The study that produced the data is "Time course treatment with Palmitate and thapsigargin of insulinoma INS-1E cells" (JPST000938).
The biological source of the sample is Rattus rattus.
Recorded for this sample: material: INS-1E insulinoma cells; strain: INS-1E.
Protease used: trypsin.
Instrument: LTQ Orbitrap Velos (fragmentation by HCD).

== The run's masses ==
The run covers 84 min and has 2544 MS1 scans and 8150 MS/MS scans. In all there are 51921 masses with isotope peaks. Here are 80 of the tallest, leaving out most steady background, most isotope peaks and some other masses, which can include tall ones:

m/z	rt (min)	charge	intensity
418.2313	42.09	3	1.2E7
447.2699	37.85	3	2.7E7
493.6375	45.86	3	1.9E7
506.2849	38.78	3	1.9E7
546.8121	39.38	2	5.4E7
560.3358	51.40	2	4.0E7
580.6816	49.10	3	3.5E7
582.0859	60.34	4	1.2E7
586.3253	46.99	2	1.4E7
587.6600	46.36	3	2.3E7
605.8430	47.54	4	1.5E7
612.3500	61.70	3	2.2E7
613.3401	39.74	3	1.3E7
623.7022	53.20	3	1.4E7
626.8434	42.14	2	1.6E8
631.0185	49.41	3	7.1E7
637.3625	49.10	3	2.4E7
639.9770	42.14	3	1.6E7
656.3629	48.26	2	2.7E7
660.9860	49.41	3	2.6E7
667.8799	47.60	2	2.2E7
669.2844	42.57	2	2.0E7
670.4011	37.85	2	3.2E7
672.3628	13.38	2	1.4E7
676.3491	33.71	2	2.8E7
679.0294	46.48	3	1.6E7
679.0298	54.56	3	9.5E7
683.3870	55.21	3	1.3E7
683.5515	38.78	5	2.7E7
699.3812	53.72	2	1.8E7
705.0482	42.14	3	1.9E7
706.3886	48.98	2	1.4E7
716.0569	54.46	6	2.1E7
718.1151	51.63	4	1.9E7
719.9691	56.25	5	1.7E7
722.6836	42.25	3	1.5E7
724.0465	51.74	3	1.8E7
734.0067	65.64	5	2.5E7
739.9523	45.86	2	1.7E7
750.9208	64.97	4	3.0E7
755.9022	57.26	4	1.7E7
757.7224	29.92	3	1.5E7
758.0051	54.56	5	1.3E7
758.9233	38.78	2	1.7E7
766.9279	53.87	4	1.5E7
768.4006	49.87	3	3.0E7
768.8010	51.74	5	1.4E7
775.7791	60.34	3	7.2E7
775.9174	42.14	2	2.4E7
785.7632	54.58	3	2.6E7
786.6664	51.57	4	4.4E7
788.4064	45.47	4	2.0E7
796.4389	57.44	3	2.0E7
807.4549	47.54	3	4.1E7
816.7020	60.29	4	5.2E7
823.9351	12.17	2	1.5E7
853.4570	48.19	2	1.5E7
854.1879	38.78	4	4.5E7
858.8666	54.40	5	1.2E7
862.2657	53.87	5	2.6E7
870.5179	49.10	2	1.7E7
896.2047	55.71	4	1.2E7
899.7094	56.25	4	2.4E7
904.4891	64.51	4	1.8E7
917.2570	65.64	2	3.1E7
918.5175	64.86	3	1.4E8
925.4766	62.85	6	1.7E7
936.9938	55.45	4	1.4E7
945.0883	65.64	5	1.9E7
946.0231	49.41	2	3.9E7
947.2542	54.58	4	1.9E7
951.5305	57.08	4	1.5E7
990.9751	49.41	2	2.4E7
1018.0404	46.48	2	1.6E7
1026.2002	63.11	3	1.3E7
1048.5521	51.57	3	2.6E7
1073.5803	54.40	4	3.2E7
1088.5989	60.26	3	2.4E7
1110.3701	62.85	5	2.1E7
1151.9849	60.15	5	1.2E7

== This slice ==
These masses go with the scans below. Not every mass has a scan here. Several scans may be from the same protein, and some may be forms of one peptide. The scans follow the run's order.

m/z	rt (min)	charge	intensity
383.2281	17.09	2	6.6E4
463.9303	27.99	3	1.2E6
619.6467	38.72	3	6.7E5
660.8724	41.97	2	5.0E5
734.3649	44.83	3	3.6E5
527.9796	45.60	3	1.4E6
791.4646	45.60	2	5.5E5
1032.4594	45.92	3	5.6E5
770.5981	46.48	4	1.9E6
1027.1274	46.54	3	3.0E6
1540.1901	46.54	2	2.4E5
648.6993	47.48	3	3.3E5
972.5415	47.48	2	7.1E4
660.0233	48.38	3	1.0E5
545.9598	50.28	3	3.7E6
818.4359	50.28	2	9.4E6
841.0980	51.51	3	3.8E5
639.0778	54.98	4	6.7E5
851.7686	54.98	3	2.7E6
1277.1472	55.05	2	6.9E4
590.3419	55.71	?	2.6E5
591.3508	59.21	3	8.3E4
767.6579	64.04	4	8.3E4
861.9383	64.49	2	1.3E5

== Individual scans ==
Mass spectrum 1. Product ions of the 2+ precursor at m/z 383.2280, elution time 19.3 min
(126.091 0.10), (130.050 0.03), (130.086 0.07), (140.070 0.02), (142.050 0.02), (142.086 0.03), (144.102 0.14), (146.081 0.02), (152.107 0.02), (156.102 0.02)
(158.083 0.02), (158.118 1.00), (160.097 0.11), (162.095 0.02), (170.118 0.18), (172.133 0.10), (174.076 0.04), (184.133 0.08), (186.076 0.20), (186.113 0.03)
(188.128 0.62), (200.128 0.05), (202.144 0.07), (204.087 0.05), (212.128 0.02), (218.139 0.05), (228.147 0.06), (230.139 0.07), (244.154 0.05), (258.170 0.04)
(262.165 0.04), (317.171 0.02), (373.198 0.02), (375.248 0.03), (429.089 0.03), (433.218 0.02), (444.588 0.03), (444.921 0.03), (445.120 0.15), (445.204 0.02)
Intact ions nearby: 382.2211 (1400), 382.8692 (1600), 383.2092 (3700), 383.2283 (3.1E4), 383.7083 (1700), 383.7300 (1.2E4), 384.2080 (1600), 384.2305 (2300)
What each peak is: no assignments
Likeliest peptide: unknown

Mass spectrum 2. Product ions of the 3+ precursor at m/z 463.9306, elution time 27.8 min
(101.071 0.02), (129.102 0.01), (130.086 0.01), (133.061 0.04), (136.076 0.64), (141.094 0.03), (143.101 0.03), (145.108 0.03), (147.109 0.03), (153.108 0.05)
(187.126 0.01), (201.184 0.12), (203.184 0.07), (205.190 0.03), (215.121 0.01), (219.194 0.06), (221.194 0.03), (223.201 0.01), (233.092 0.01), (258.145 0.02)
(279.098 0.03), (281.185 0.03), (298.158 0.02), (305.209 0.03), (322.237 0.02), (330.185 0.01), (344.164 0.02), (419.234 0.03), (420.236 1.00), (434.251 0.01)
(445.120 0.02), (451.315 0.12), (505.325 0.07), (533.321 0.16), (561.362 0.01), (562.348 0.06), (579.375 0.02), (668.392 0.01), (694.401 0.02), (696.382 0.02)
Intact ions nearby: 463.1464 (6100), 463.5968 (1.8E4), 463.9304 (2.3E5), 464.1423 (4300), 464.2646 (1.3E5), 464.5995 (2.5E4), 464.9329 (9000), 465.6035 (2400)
What each peak is: 451.32: y1 +K[+304.2054] | 419.23: internal RYV | 136.08: Y immonium | 305.21: cleaved tag
Likeliest peptide: [+42.0106]-ARYVYFPK[+304.2054] (uncertain, 60%)

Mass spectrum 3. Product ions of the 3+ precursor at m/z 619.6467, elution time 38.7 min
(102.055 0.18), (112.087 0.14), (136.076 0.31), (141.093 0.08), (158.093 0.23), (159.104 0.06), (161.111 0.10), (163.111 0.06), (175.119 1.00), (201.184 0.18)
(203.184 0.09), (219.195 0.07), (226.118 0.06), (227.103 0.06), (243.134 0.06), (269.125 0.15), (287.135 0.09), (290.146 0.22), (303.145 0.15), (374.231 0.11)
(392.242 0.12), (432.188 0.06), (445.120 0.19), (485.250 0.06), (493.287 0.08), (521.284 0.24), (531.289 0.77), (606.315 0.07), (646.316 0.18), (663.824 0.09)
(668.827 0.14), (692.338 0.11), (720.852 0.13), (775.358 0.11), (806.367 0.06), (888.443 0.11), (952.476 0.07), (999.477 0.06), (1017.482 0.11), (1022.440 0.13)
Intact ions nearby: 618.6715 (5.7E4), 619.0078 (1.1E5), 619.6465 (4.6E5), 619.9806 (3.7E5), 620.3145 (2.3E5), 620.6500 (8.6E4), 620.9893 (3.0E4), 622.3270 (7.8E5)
What each peak is: 175.12: y1 +R | 531.29: y5 | 646.32: y6 +D | 775.36: y7 +E | 888.44: y8 +L | 1017.48: y9 +E | 668.83: y11++ +YR | 392.24: b1 +[+304.2054]-S | 521.28: b2 +E | 485.25: b5++ +YRE | 606.32: b7++ +LE | 663.82: b8++ +D | 692.34: b9++ +G | 720.85: b10++ +G | 158.09: y1-NH3 | 287.14: y2-NH3 | 999.48: y9-H2O | 952.48: b5-NH3 | 493.29: a2 | 243.13: internal EL | 102.06: E immonium | 112.09: R-NH3 immonium | 136.08: Y immonium
Likeliest peptide: [+304.2054]-SEYRELEDGGLER (secure, 99%)

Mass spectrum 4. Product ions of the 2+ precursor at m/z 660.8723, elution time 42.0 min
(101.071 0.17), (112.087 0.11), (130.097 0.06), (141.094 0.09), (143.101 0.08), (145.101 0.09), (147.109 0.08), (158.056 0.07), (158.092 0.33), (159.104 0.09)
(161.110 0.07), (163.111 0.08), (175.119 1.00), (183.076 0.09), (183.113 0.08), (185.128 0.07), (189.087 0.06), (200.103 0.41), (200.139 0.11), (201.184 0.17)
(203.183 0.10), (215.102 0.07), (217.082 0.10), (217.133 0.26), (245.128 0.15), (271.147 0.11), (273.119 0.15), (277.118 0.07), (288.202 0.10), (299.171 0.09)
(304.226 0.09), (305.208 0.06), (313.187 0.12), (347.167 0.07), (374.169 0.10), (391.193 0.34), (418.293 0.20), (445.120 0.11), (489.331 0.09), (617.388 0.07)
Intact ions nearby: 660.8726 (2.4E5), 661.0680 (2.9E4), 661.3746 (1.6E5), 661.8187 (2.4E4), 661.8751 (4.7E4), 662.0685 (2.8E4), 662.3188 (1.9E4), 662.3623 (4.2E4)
What each peak is: 175.12: y1 +R | 391.19: y3 +TD | 418.29: b1 +[+304.2054]-I | 489.33: b2 +A | 617.39: b3 +Q | 158.09: y1-NH3 | 273.12: y2-NH3 | 374.17: y3-NH3 | 299.17: internal AQV | 101.07: Q immonium | 112.09: R-NH3 immonium | 305.21: cleaved tag
Likeliest peptide: [+304.2054]-IAQVVDTDR (secure, 99%)

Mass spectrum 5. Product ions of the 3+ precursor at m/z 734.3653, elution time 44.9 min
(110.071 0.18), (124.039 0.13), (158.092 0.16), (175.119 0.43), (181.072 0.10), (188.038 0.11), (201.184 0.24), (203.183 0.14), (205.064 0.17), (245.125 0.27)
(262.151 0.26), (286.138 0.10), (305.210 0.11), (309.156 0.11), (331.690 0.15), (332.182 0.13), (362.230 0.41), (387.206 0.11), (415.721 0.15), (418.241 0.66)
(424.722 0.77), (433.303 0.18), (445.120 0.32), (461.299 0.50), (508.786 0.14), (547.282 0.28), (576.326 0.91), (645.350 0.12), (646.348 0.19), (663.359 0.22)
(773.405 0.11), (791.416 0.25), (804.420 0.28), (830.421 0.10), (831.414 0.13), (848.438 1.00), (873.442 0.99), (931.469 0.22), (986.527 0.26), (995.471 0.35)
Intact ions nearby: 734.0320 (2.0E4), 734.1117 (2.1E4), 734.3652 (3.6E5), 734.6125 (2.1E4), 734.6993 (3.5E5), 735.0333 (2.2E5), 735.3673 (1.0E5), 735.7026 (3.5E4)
What each peak is: no assignments
Likeliest peptide: no peptide assigned

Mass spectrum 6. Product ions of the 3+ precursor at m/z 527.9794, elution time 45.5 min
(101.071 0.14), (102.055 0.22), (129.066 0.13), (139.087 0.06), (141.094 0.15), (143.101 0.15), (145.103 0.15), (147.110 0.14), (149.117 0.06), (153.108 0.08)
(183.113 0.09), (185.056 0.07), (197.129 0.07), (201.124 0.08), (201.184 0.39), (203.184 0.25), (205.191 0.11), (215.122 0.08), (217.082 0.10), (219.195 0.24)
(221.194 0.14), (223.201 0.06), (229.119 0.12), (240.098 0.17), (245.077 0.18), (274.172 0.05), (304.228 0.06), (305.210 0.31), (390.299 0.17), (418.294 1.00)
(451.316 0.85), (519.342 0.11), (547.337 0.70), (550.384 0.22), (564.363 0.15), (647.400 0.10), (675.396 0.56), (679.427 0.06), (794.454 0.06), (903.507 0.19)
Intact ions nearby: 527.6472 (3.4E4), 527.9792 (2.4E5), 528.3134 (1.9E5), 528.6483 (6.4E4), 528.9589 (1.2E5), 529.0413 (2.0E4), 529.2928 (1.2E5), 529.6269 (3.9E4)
What each peak is: 451.32: y1 +K[+304.2054] | 550.38: y2 +V | 679.43: y3 +E | 794.45: y4 +D | 418.29: b1 +[+304.2054]-I | 547.34: b2 +E | 675.40: b3 +Q | 903.51: b5 +LD | 390.30: a1 | 519.34: a2 | 647.40: a3 | 201.12: internal LD-CO | 217.08: internal DE-CO | 229.12: internal LD | 245.08: internal DE | 101.07: Q immonium | 102.06: E immonium | 305.21: cleaved tag
Likeliest peptide: [+304.2054]-IEQLDEVK[+304.2054] (secure, 99%)

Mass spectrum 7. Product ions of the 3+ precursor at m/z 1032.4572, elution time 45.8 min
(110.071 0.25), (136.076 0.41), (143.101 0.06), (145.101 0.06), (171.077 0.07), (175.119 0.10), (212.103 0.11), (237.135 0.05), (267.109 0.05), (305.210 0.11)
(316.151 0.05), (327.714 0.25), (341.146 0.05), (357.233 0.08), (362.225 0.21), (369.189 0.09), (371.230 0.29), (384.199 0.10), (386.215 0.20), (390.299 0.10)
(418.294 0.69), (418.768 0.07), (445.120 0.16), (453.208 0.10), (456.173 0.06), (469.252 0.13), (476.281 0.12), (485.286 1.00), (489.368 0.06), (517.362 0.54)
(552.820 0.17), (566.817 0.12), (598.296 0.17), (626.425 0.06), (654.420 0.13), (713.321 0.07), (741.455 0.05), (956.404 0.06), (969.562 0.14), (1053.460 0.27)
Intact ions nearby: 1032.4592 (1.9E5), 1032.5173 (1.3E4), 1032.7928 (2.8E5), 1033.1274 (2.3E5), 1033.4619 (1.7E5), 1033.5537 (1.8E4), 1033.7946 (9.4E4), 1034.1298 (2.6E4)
What each peak is: 175.12: y1 +R | 386.22: y3 +PN | 418.29: b1 +[+304.2054]-I | 517.36: b2 +V | 654.42: b3 +H | 327.71: b3++ | 741.46: b4 +S | 371.23: b4++ | 969.56: b6 +LD | 485.29: b6++ | 566.82: b7++ +Y | 369.19: y3-NH3 | 469.25: y4-CH4SO | 598.30: y5-CH4SO | 713.32: y6-CH4SO | 956.40: y8-CH4SO | 362.23: b4-H2O++ | 418.77: b5-H2O++ | 476.28: b6-H2O++ | 390.30: a1 | 489.37: a2 | 626.43: a3 | 212.10: internal PN | 237.14: internal VH | 316.15: internal SLD | 453.21: internal HSLD | 110.07: H immonium | 136.08: Y immonium | 305.21: cleaved tag
Likeliest peptide: [+304.2054]-IVHSLDYYNTC[+57.0215]EYP[+15.9949]NEDEM[+15.9949]PNR (outside chance, 35%)

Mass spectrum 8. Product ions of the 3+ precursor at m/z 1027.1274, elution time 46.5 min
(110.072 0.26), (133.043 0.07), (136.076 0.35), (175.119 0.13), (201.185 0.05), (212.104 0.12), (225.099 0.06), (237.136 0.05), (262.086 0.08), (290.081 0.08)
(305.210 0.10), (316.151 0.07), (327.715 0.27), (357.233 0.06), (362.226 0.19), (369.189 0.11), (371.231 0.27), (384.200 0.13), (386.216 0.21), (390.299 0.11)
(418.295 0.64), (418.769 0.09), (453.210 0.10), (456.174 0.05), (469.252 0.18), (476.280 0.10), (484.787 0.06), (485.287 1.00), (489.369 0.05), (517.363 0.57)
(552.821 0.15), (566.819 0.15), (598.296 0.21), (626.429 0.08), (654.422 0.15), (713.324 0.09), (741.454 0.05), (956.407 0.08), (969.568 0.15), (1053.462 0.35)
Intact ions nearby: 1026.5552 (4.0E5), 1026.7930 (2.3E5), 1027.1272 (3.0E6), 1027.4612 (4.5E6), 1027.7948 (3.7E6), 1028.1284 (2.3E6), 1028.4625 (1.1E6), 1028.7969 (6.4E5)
What each peak is: 175.12: y1 +R | 386.22: y3 +PN | 418.30: b1 +[+304.2054]-I | 517.36: b2 +V | 654.42: b3 +H | 327.72: b3++ | 741.45: b4 +S | 371.23: b4++ | 969.57: b6 +LD | 485.29: b6++ | 566.82: b7++ +Y | 369.19: y3-NH3 | 469.25: y4-CH4SO | 598.30: y5-CH4SO | 713.32: y6-CH4SO | 956.41: y8-CH4SO | 1053.46: y9-CH4SO | 362.23: b4-H2O++ | 418.77: b5-H2O++ | 476.28: b6-H2O++ | 390.30: a1 | 489.37: a2 | 626.43: a3 | 212.10: internal PN | 225.10: internal HS | 237.14: internal VH | 262.09: internal TC[+57.0215] | 290.08: internal C[+57.0215]E | 316.15: internal SLD | 453.21: internal HSLD | 456.17: internal PNED | 110.07: H immonium | 133.04: C(cam) immonium | 136.08: Y immonium | 305.21: cleaved tag
Likeliest peptide: [+304.2054]-IVHSLDYYNTC[+57.0215]EYPNEDEM[+15.9949]PNR (probable, 90%)

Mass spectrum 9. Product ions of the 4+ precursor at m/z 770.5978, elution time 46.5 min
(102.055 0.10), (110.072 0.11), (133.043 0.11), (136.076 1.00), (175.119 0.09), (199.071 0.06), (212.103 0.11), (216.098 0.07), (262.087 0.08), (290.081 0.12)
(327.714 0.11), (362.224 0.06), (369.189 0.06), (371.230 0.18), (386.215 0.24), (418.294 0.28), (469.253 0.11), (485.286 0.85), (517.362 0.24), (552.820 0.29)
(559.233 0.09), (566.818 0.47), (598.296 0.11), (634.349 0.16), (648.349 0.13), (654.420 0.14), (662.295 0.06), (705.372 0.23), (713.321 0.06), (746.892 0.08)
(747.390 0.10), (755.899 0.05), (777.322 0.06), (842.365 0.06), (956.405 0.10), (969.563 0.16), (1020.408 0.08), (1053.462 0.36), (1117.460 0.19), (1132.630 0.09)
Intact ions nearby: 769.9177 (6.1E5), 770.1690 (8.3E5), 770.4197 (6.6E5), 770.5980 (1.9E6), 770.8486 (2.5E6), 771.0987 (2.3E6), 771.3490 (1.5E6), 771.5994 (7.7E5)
Same neutral mass as scan 8, at another charge and at about the same time. Shared peaks include that scan's b3, b3++, b4++, b6, b6++, b7++, y1 and y3.
What each peak is: 175.12: y1 +R | 386.22: y3 +PN | 662.30: y5 +EM[+15.9949] | 777.32: y6 +D | 1020.41: y8 +NE | 1117.46: y9 +P | 559.23: y9++ | 418.29: b1 +[+304.2054]-I | 517.36: b2 +V | 654.42: b3 +H | 327.71: b3++ | 371.23: b4++ +S | 969.56: b6 +LD | 485.29: b6++ | 1132.63: b7 +Y | 566.82: b7++ | 648.35: b8++ +Y | 705.37: b9++ +N | 755.90: b10++ +T | 369.19: y3-NH3 | 469.25: y4-CH4SO | 598.30: y5-CH4SO | 713.32: y6-CH4SO | 842.37: y7-CH4SO | 956.41: y8-CH4SO | 1053.46: y9-CH4SO | 362.22: b4-H2O++ | 746.89: b10-H2O++ | 747.39: b10-NH3++ | 212.10: internal PN | 216.10: internal NT | 262.09: internal TC[+57.0215] | 290.08: internal C[+57.0215]E | 102.06: E immonium | 110.07: H immonium | 133.04: C(cam) immonium | 136.08: Y immonium
Likeliest peptide: [+304.2054]-IVHSLDYYNTC[+57.0215]EYPNEDEM[+15.9949]PNR (secure, 99%)

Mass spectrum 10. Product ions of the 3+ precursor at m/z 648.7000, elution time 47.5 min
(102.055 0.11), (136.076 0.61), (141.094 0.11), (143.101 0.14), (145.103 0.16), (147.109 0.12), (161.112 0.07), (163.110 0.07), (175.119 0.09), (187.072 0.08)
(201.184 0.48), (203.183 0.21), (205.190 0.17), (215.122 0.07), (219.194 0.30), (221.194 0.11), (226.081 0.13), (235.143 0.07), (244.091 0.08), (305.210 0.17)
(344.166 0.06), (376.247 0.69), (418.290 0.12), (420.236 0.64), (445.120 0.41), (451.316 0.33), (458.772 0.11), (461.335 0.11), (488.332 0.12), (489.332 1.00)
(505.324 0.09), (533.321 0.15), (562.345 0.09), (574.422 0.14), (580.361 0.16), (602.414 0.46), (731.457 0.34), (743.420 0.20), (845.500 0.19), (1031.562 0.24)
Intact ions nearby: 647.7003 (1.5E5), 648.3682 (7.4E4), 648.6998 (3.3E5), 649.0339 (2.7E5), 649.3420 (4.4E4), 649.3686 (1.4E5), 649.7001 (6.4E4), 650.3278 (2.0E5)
What each peak is: 451.32: y1 +K[+304.2054] | 580.36: y2 +E | 743.42: y3 +Y | 376.25: b1 +[+304.2054]-A | 489.33: b2 +L | 602.41: b3 +I | 731.46: b4 +E | 845.50: b5 +N | 1031.56: b7 +AD | 562.35: y2-H2O | 461.34: a2 | 574.42: a3 | 187.07: internal AD | 226.08: internal EN-H2O | 244.09: internal EN | 102.06: E immonium | 136.08: Y immonium | 305.21: cleaved tag
Likeliest peptide: [+304.2054]-ALIENADAVYEK[+304.2054] (secure, 99%)

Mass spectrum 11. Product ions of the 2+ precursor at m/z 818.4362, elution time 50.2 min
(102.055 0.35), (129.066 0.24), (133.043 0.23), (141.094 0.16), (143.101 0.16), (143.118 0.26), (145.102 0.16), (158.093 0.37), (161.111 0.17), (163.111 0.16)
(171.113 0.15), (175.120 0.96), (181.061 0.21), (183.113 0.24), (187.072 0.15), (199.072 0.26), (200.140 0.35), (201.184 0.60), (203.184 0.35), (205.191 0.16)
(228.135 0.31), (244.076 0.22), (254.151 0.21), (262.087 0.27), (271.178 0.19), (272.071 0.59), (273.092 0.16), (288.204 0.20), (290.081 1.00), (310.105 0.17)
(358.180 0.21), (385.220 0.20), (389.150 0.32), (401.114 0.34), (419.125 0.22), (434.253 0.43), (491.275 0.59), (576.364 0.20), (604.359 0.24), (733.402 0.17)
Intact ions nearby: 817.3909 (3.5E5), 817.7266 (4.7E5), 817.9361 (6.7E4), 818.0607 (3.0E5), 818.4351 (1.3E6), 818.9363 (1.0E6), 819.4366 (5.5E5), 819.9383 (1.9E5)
What each peak is: 175.12: y1 +R | 288.20: y2 +L | 434.25: b1 +[+304.2054]-E | 491.28: b2 +G | 604.36: b3 +I | 733.40: b4 +E | 158.09: y1-NH3 | 271.18: y2-NH3 | 385.22: y3-NH3 | 576.36: a3 | 389.15: internal C[+57.0215]EV | 401.11: internal EC[+57.0215]E-H2O | 419.13: internal EC[+57.0215]E | 102.06: E immonium | 133.04: C(cam) immonium
Likeliest peptide: [+304.2054]-EGIEC[+57.0215]EVINLR (secure, 99%)

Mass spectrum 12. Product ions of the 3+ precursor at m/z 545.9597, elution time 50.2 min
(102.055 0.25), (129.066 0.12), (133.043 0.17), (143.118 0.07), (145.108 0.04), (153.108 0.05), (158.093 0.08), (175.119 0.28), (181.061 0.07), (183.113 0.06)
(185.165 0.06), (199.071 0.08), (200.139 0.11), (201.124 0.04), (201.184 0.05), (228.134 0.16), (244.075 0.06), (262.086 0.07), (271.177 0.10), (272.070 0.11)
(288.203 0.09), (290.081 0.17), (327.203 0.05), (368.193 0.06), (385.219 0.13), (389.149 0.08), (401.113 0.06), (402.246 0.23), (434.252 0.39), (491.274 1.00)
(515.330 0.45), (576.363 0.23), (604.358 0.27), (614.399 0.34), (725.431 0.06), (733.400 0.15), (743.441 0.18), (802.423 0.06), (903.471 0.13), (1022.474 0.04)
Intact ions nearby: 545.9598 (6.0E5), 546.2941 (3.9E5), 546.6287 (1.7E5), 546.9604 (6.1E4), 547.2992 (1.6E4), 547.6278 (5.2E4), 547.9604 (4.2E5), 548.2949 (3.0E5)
The same neutral mass as scan 11, at another charge and at about the same time. Recurring here: scan 11's b1, b2, b3, b4, y1 and y2.
What each peak is: 175.12: y1 +R | 288.20: y2 +L | 402.25: y3 +N | 515.33: y4 +I | 614.40: y5 +V | 743.44: y6 +E | 903.47: y7 +C[+57.0215] | 434.25: b1 +[+304.2054]-E | 491.27: b2 +G | 604.36: b3 +I | 733.40: b4 +E | 1022.47: b6 +C[+57.0215]E | 158.09: y1-NH3 | 271.18: y2-NH3 | 385.22: y3-NH3 | 725.43: y6-H2O | 576.36: a3 | 200.14: internal IN-CO | 228.13: internal IN | 262.09: internal EC[+57.0215]-CO | 272.07: internal EC[+57.0215]-H2O | 290.08: internal EC[+57.0215] | 327.20: internal VIN | 389.15: internal C[+57.0215]EV | 102.06: E immonium | 133.04: C(cam) immonium
Likeliest peptide: [+304.2054]-EGIEC[+57.0215]EVINLR (secure, 99%)

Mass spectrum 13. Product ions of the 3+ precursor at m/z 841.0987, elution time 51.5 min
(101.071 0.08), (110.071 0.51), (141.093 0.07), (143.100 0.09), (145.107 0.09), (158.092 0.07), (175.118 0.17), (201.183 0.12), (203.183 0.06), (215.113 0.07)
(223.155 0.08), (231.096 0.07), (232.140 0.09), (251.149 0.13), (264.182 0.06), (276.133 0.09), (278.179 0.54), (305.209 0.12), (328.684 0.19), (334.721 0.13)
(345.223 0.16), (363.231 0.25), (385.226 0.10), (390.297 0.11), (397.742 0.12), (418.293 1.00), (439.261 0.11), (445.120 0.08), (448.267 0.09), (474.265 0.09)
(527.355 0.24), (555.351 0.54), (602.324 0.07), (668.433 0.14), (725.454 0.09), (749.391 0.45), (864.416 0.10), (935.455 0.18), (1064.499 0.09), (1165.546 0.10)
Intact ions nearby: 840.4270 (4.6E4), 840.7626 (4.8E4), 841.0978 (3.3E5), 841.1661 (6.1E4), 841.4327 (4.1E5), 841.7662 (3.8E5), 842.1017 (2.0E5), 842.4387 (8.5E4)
What each peak is: 175.12: y1 +R | 232.14: y2 +G | 345.22: y3 +L | 474.27: y4 +E | 602.32: y5 +Q | 749.39: y6 +F | 864.42: y7 +D | 935.46: y8 +A | 1064.50: y9 +E | 1165.55: y10 +T | 418.29: b1 +[+304.2054]-L | 555.35: b2 +H | 278.18: b2++ | 668.43: b3 +L | 334.72: b3++ | 725.45: b4 +G | 363.23: b4++ | 158.09: y1-NH3 | 215.11: y2-NH3 | 397.74: b5-H2O++ | 448.27: b6-H2O++ | 390.30: a1 | 527.36: a2 | 223.16: internal HL-CO | 231.10: internal TE | 251.15: internal HL | 276.13: internal FQ | 101.07: Q immonium | 110.07: H immonium | 305.21: cleaved tag
Likeliest peptide: [+304.2054]-LHLGSTQN[+0.9840]SLTEADFQELGR (favoured, 65%); alternatively [+304.2054]-LHLGSTQ[+0.9840]NSLTEADFQELGR (outside chance, 15%); alternatively [+304.2054]-LHLGSTQNSLTEADFQELGR as its M+1 isotope (outside chance, 5%)

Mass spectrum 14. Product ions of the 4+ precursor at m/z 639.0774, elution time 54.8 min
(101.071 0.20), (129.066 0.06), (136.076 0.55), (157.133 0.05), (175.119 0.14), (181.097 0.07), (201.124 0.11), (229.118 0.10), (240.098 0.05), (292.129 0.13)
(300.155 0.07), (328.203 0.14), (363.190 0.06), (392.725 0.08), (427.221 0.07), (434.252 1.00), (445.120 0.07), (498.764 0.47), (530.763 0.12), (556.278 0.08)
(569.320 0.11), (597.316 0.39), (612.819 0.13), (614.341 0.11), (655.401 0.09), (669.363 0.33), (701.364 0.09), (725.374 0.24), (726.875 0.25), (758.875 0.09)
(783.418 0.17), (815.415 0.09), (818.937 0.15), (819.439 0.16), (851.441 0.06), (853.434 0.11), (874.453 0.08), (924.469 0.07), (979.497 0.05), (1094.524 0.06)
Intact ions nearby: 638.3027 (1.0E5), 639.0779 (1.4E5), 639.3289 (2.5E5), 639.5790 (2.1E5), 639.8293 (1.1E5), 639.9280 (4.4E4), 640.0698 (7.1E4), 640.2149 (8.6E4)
What each peak is: 175.12: y1 +R | 655.40: y5 | 328.20: y5++ | 392.73: y6++ +E | 530.76: y8++ +M[+15.9949]E | 701.36: y11++ +ILD | 758.88: y12++ +D | 815.42: y13++ +L | 434.25: b1 +[+304.2054]-E | 597.32: b2 +Y | 725.37: b3 +Q | 853.43: b4 +Q | 924.47: b5 +A | 498.76: y8-CH4SO++ | 669.36: y11-CH4SO++ | 726.88: y12-CH4SO++ | 783.42: y13-CH4SO++ | 569.32: a2 | 201.12: internal LD-CO | 229.12: internal LD | 292.13: internal YQ | 300.16: internal ALD | 101.07: Q immonium | 136.08: Y immonium
Likeliest peptide: [+304.2054]-EYQQALDILDM[+15.9949]EEPINRR (secure, 99%)

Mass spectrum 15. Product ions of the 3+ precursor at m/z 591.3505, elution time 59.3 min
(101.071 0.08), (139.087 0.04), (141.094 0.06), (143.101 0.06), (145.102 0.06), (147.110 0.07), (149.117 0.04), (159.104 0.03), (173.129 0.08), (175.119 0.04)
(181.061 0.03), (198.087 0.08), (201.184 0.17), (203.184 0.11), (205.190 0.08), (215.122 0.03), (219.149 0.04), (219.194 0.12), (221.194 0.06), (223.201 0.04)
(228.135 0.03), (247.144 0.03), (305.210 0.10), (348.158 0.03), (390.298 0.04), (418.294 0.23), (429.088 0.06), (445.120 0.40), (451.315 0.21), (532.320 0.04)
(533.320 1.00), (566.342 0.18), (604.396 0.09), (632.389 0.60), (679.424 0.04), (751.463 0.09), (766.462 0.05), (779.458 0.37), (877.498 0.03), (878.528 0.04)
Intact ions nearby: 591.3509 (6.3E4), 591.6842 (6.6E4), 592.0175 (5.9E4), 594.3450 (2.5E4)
What each peak is: 451.32: y1 +K[+304.2054] | 566.34: y2 +D | 679.42: y3 +L | 766.46: y4 +S | 418.29: b1 +[+304.2054]-I | 533.32: b2 +D | 632.39: b3 +V | 779.46: b4 +F | 878.53: b5 +V | 390.30: a1 | 604.40: a3 | 751.46: a4 | 219.15: internal VF-CO | 228.14: internal VQ | 247.14: internal VF | 101.07: Q immonium | 305.21: cleaved tag
Likeliest peptide: [+304.2054]-IDVFVQSLDK[+304.2054] (secure, 99%)

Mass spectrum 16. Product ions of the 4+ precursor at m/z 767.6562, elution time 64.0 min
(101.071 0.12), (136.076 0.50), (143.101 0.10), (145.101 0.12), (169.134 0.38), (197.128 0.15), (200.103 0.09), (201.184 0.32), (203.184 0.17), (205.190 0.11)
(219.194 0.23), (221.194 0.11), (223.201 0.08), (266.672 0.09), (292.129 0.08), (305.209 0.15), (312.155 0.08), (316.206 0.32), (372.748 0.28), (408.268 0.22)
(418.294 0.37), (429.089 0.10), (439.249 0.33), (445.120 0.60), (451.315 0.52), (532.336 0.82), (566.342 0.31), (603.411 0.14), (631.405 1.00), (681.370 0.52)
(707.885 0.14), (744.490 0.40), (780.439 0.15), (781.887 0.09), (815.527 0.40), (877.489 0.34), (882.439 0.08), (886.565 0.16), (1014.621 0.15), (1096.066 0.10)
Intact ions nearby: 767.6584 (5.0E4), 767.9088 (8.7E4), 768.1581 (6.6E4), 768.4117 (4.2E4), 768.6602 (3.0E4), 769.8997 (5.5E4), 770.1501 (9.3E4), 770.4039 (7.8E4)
What each peak is: 451.32: y1 +K[+304.2054] | 566.34: y2 +D | 681.37: y3 +D | 780.44: y4 +V | 877.49: y5 +P | 439.25: y5++ | 781.89: y11++ | 418.29: b1 +[+304.2054]-I | 532.34: b2 +N | 631.41: b3 +V | 744.49: b4 +L | 815.53: b5 +A | 886.57: b6 +A | 1014.62: b7 +Q | 603.41: a3 | 169.13: internal PV-CO | 197.13: internal PV | 200.10: internal AQ | 292.13: internal QY | 312.16: internal PVD | 101.07: Q immonium | 136.08: Y immonium | 305.21: cleaved tag
Likeliest peptide: [+304.2054]-INVLAAQYQSLLNSYGEPVDDK[+304.2054], carrying a sodium ion in place of a proton (+21.982 Da) at an undetermined site (probable, 90%)

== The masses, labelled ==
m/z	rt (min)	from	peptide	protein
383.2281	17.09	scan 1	unassigned	-
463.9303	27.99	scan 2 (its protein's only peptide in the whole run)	[+42.0106]-ARYVYFPK[+304.2054] (uncertain)	RCG61468 (A6HAS4), if the peptide is right (rests on one peptide)
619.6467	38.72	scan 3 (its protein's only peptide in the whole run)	[+304.2054]-SEYRELEDGGLER	Ephx1 (rests on one peptide)
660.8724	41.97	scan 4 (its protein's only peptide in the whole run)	[+304.2054]-IAQVVDTDR	Urb2 (rests on one peptide)
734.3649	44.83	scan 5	unassigned	-
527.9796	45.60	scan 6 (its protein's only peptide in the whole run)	[+304.2054]-IEQLDEVK[+304.2054]	Nisch (rests on one peptide)
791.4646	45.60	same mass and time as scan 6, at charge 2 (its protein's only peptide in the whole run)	[+304.2054]-IEQLDEVK[+304.2054]	Nisch (rests on one peptide)
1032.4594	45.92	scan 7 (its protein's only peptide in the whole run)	[+304.2054]-IVHSLDYYNTC[+57.0215]EYP[+15.9949]NEDEM[+15.9949]PNR (only a guess)	Srrt, if the peptide is right (rests on one peptide)
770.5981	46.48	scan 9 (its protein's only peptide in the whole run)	[+304.2054]-IVHSLDYYNTC[+57.0215]EYPNEDEM[+15.9949]PNR	Srrt (rests on one peptide)
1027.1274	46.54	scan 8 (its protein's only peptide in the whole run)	[+304.2054]-IVHSLDYYNTC[+57.0215]EYPNEDEM[+15.9949]PNR	Srrt (rests on one peptide)
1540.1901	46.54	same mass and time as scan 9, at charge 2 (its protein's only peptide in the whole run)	[+304.2054]-IVHSLDYYNTC[+57.0215]EYPNEDEM[+15.9949]PNR	Srrt (rests on one peptide)
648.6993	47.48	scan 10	[+304.2054]-ALIENADAVYEK[+304.2054]	Plcl2
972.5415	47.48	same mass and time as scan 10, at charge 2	[+304.2054]-ALIENADAVYEK[+304.2054]	Plcl2
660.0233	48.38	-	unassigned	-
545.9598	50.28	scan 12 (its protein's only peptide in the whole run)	[+304.2054]-EGIEC[+57.0215]EVINLR	Pdhb (rests on one peptide)
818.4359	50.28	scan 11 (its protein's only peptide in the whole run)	[+304.2054]-EGIEC[+57.0215]EVINLR	Pdhb (rests on one peptide)
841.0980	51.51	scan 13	[+304.2054]-LHLGSTQN[+0.9840]SLTEADFQELGR (uncertain)	Vps4b
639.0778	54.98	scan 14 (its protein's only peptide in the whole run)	[+304.2054]-EYQQALDILDM[+15.9949]EEPINRR	Cdc16 (rests on one peptide)
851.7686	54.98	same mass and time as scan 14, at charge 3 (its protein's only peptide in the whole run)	[+304.2054]-EYQQALDILDM[+15.9949]EEPINRR	Cdc16 (rests on one peptide)
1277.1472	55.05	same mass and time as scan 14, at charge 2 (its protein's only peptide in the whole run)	[+304.2054]-EYQQALDILDM[+15.9949]EEPINRR	Cdc16 (rests on one peptide)
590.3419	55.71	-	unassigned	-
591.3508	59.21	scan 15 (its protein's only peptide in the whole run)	[+304.2054]-IDVFVQSLDK[+304.2054]	Sepsecs (rests on one peptide)
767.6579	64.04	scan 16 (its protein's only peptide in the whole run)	[+304.2054]-INVLAAQYQSLLNSYGEPVDDK[+304.2054] and a sodium ion in place of a proton (+21.982 Da), position not fixed by the fragments	Dnm1l (rests on one peptide)
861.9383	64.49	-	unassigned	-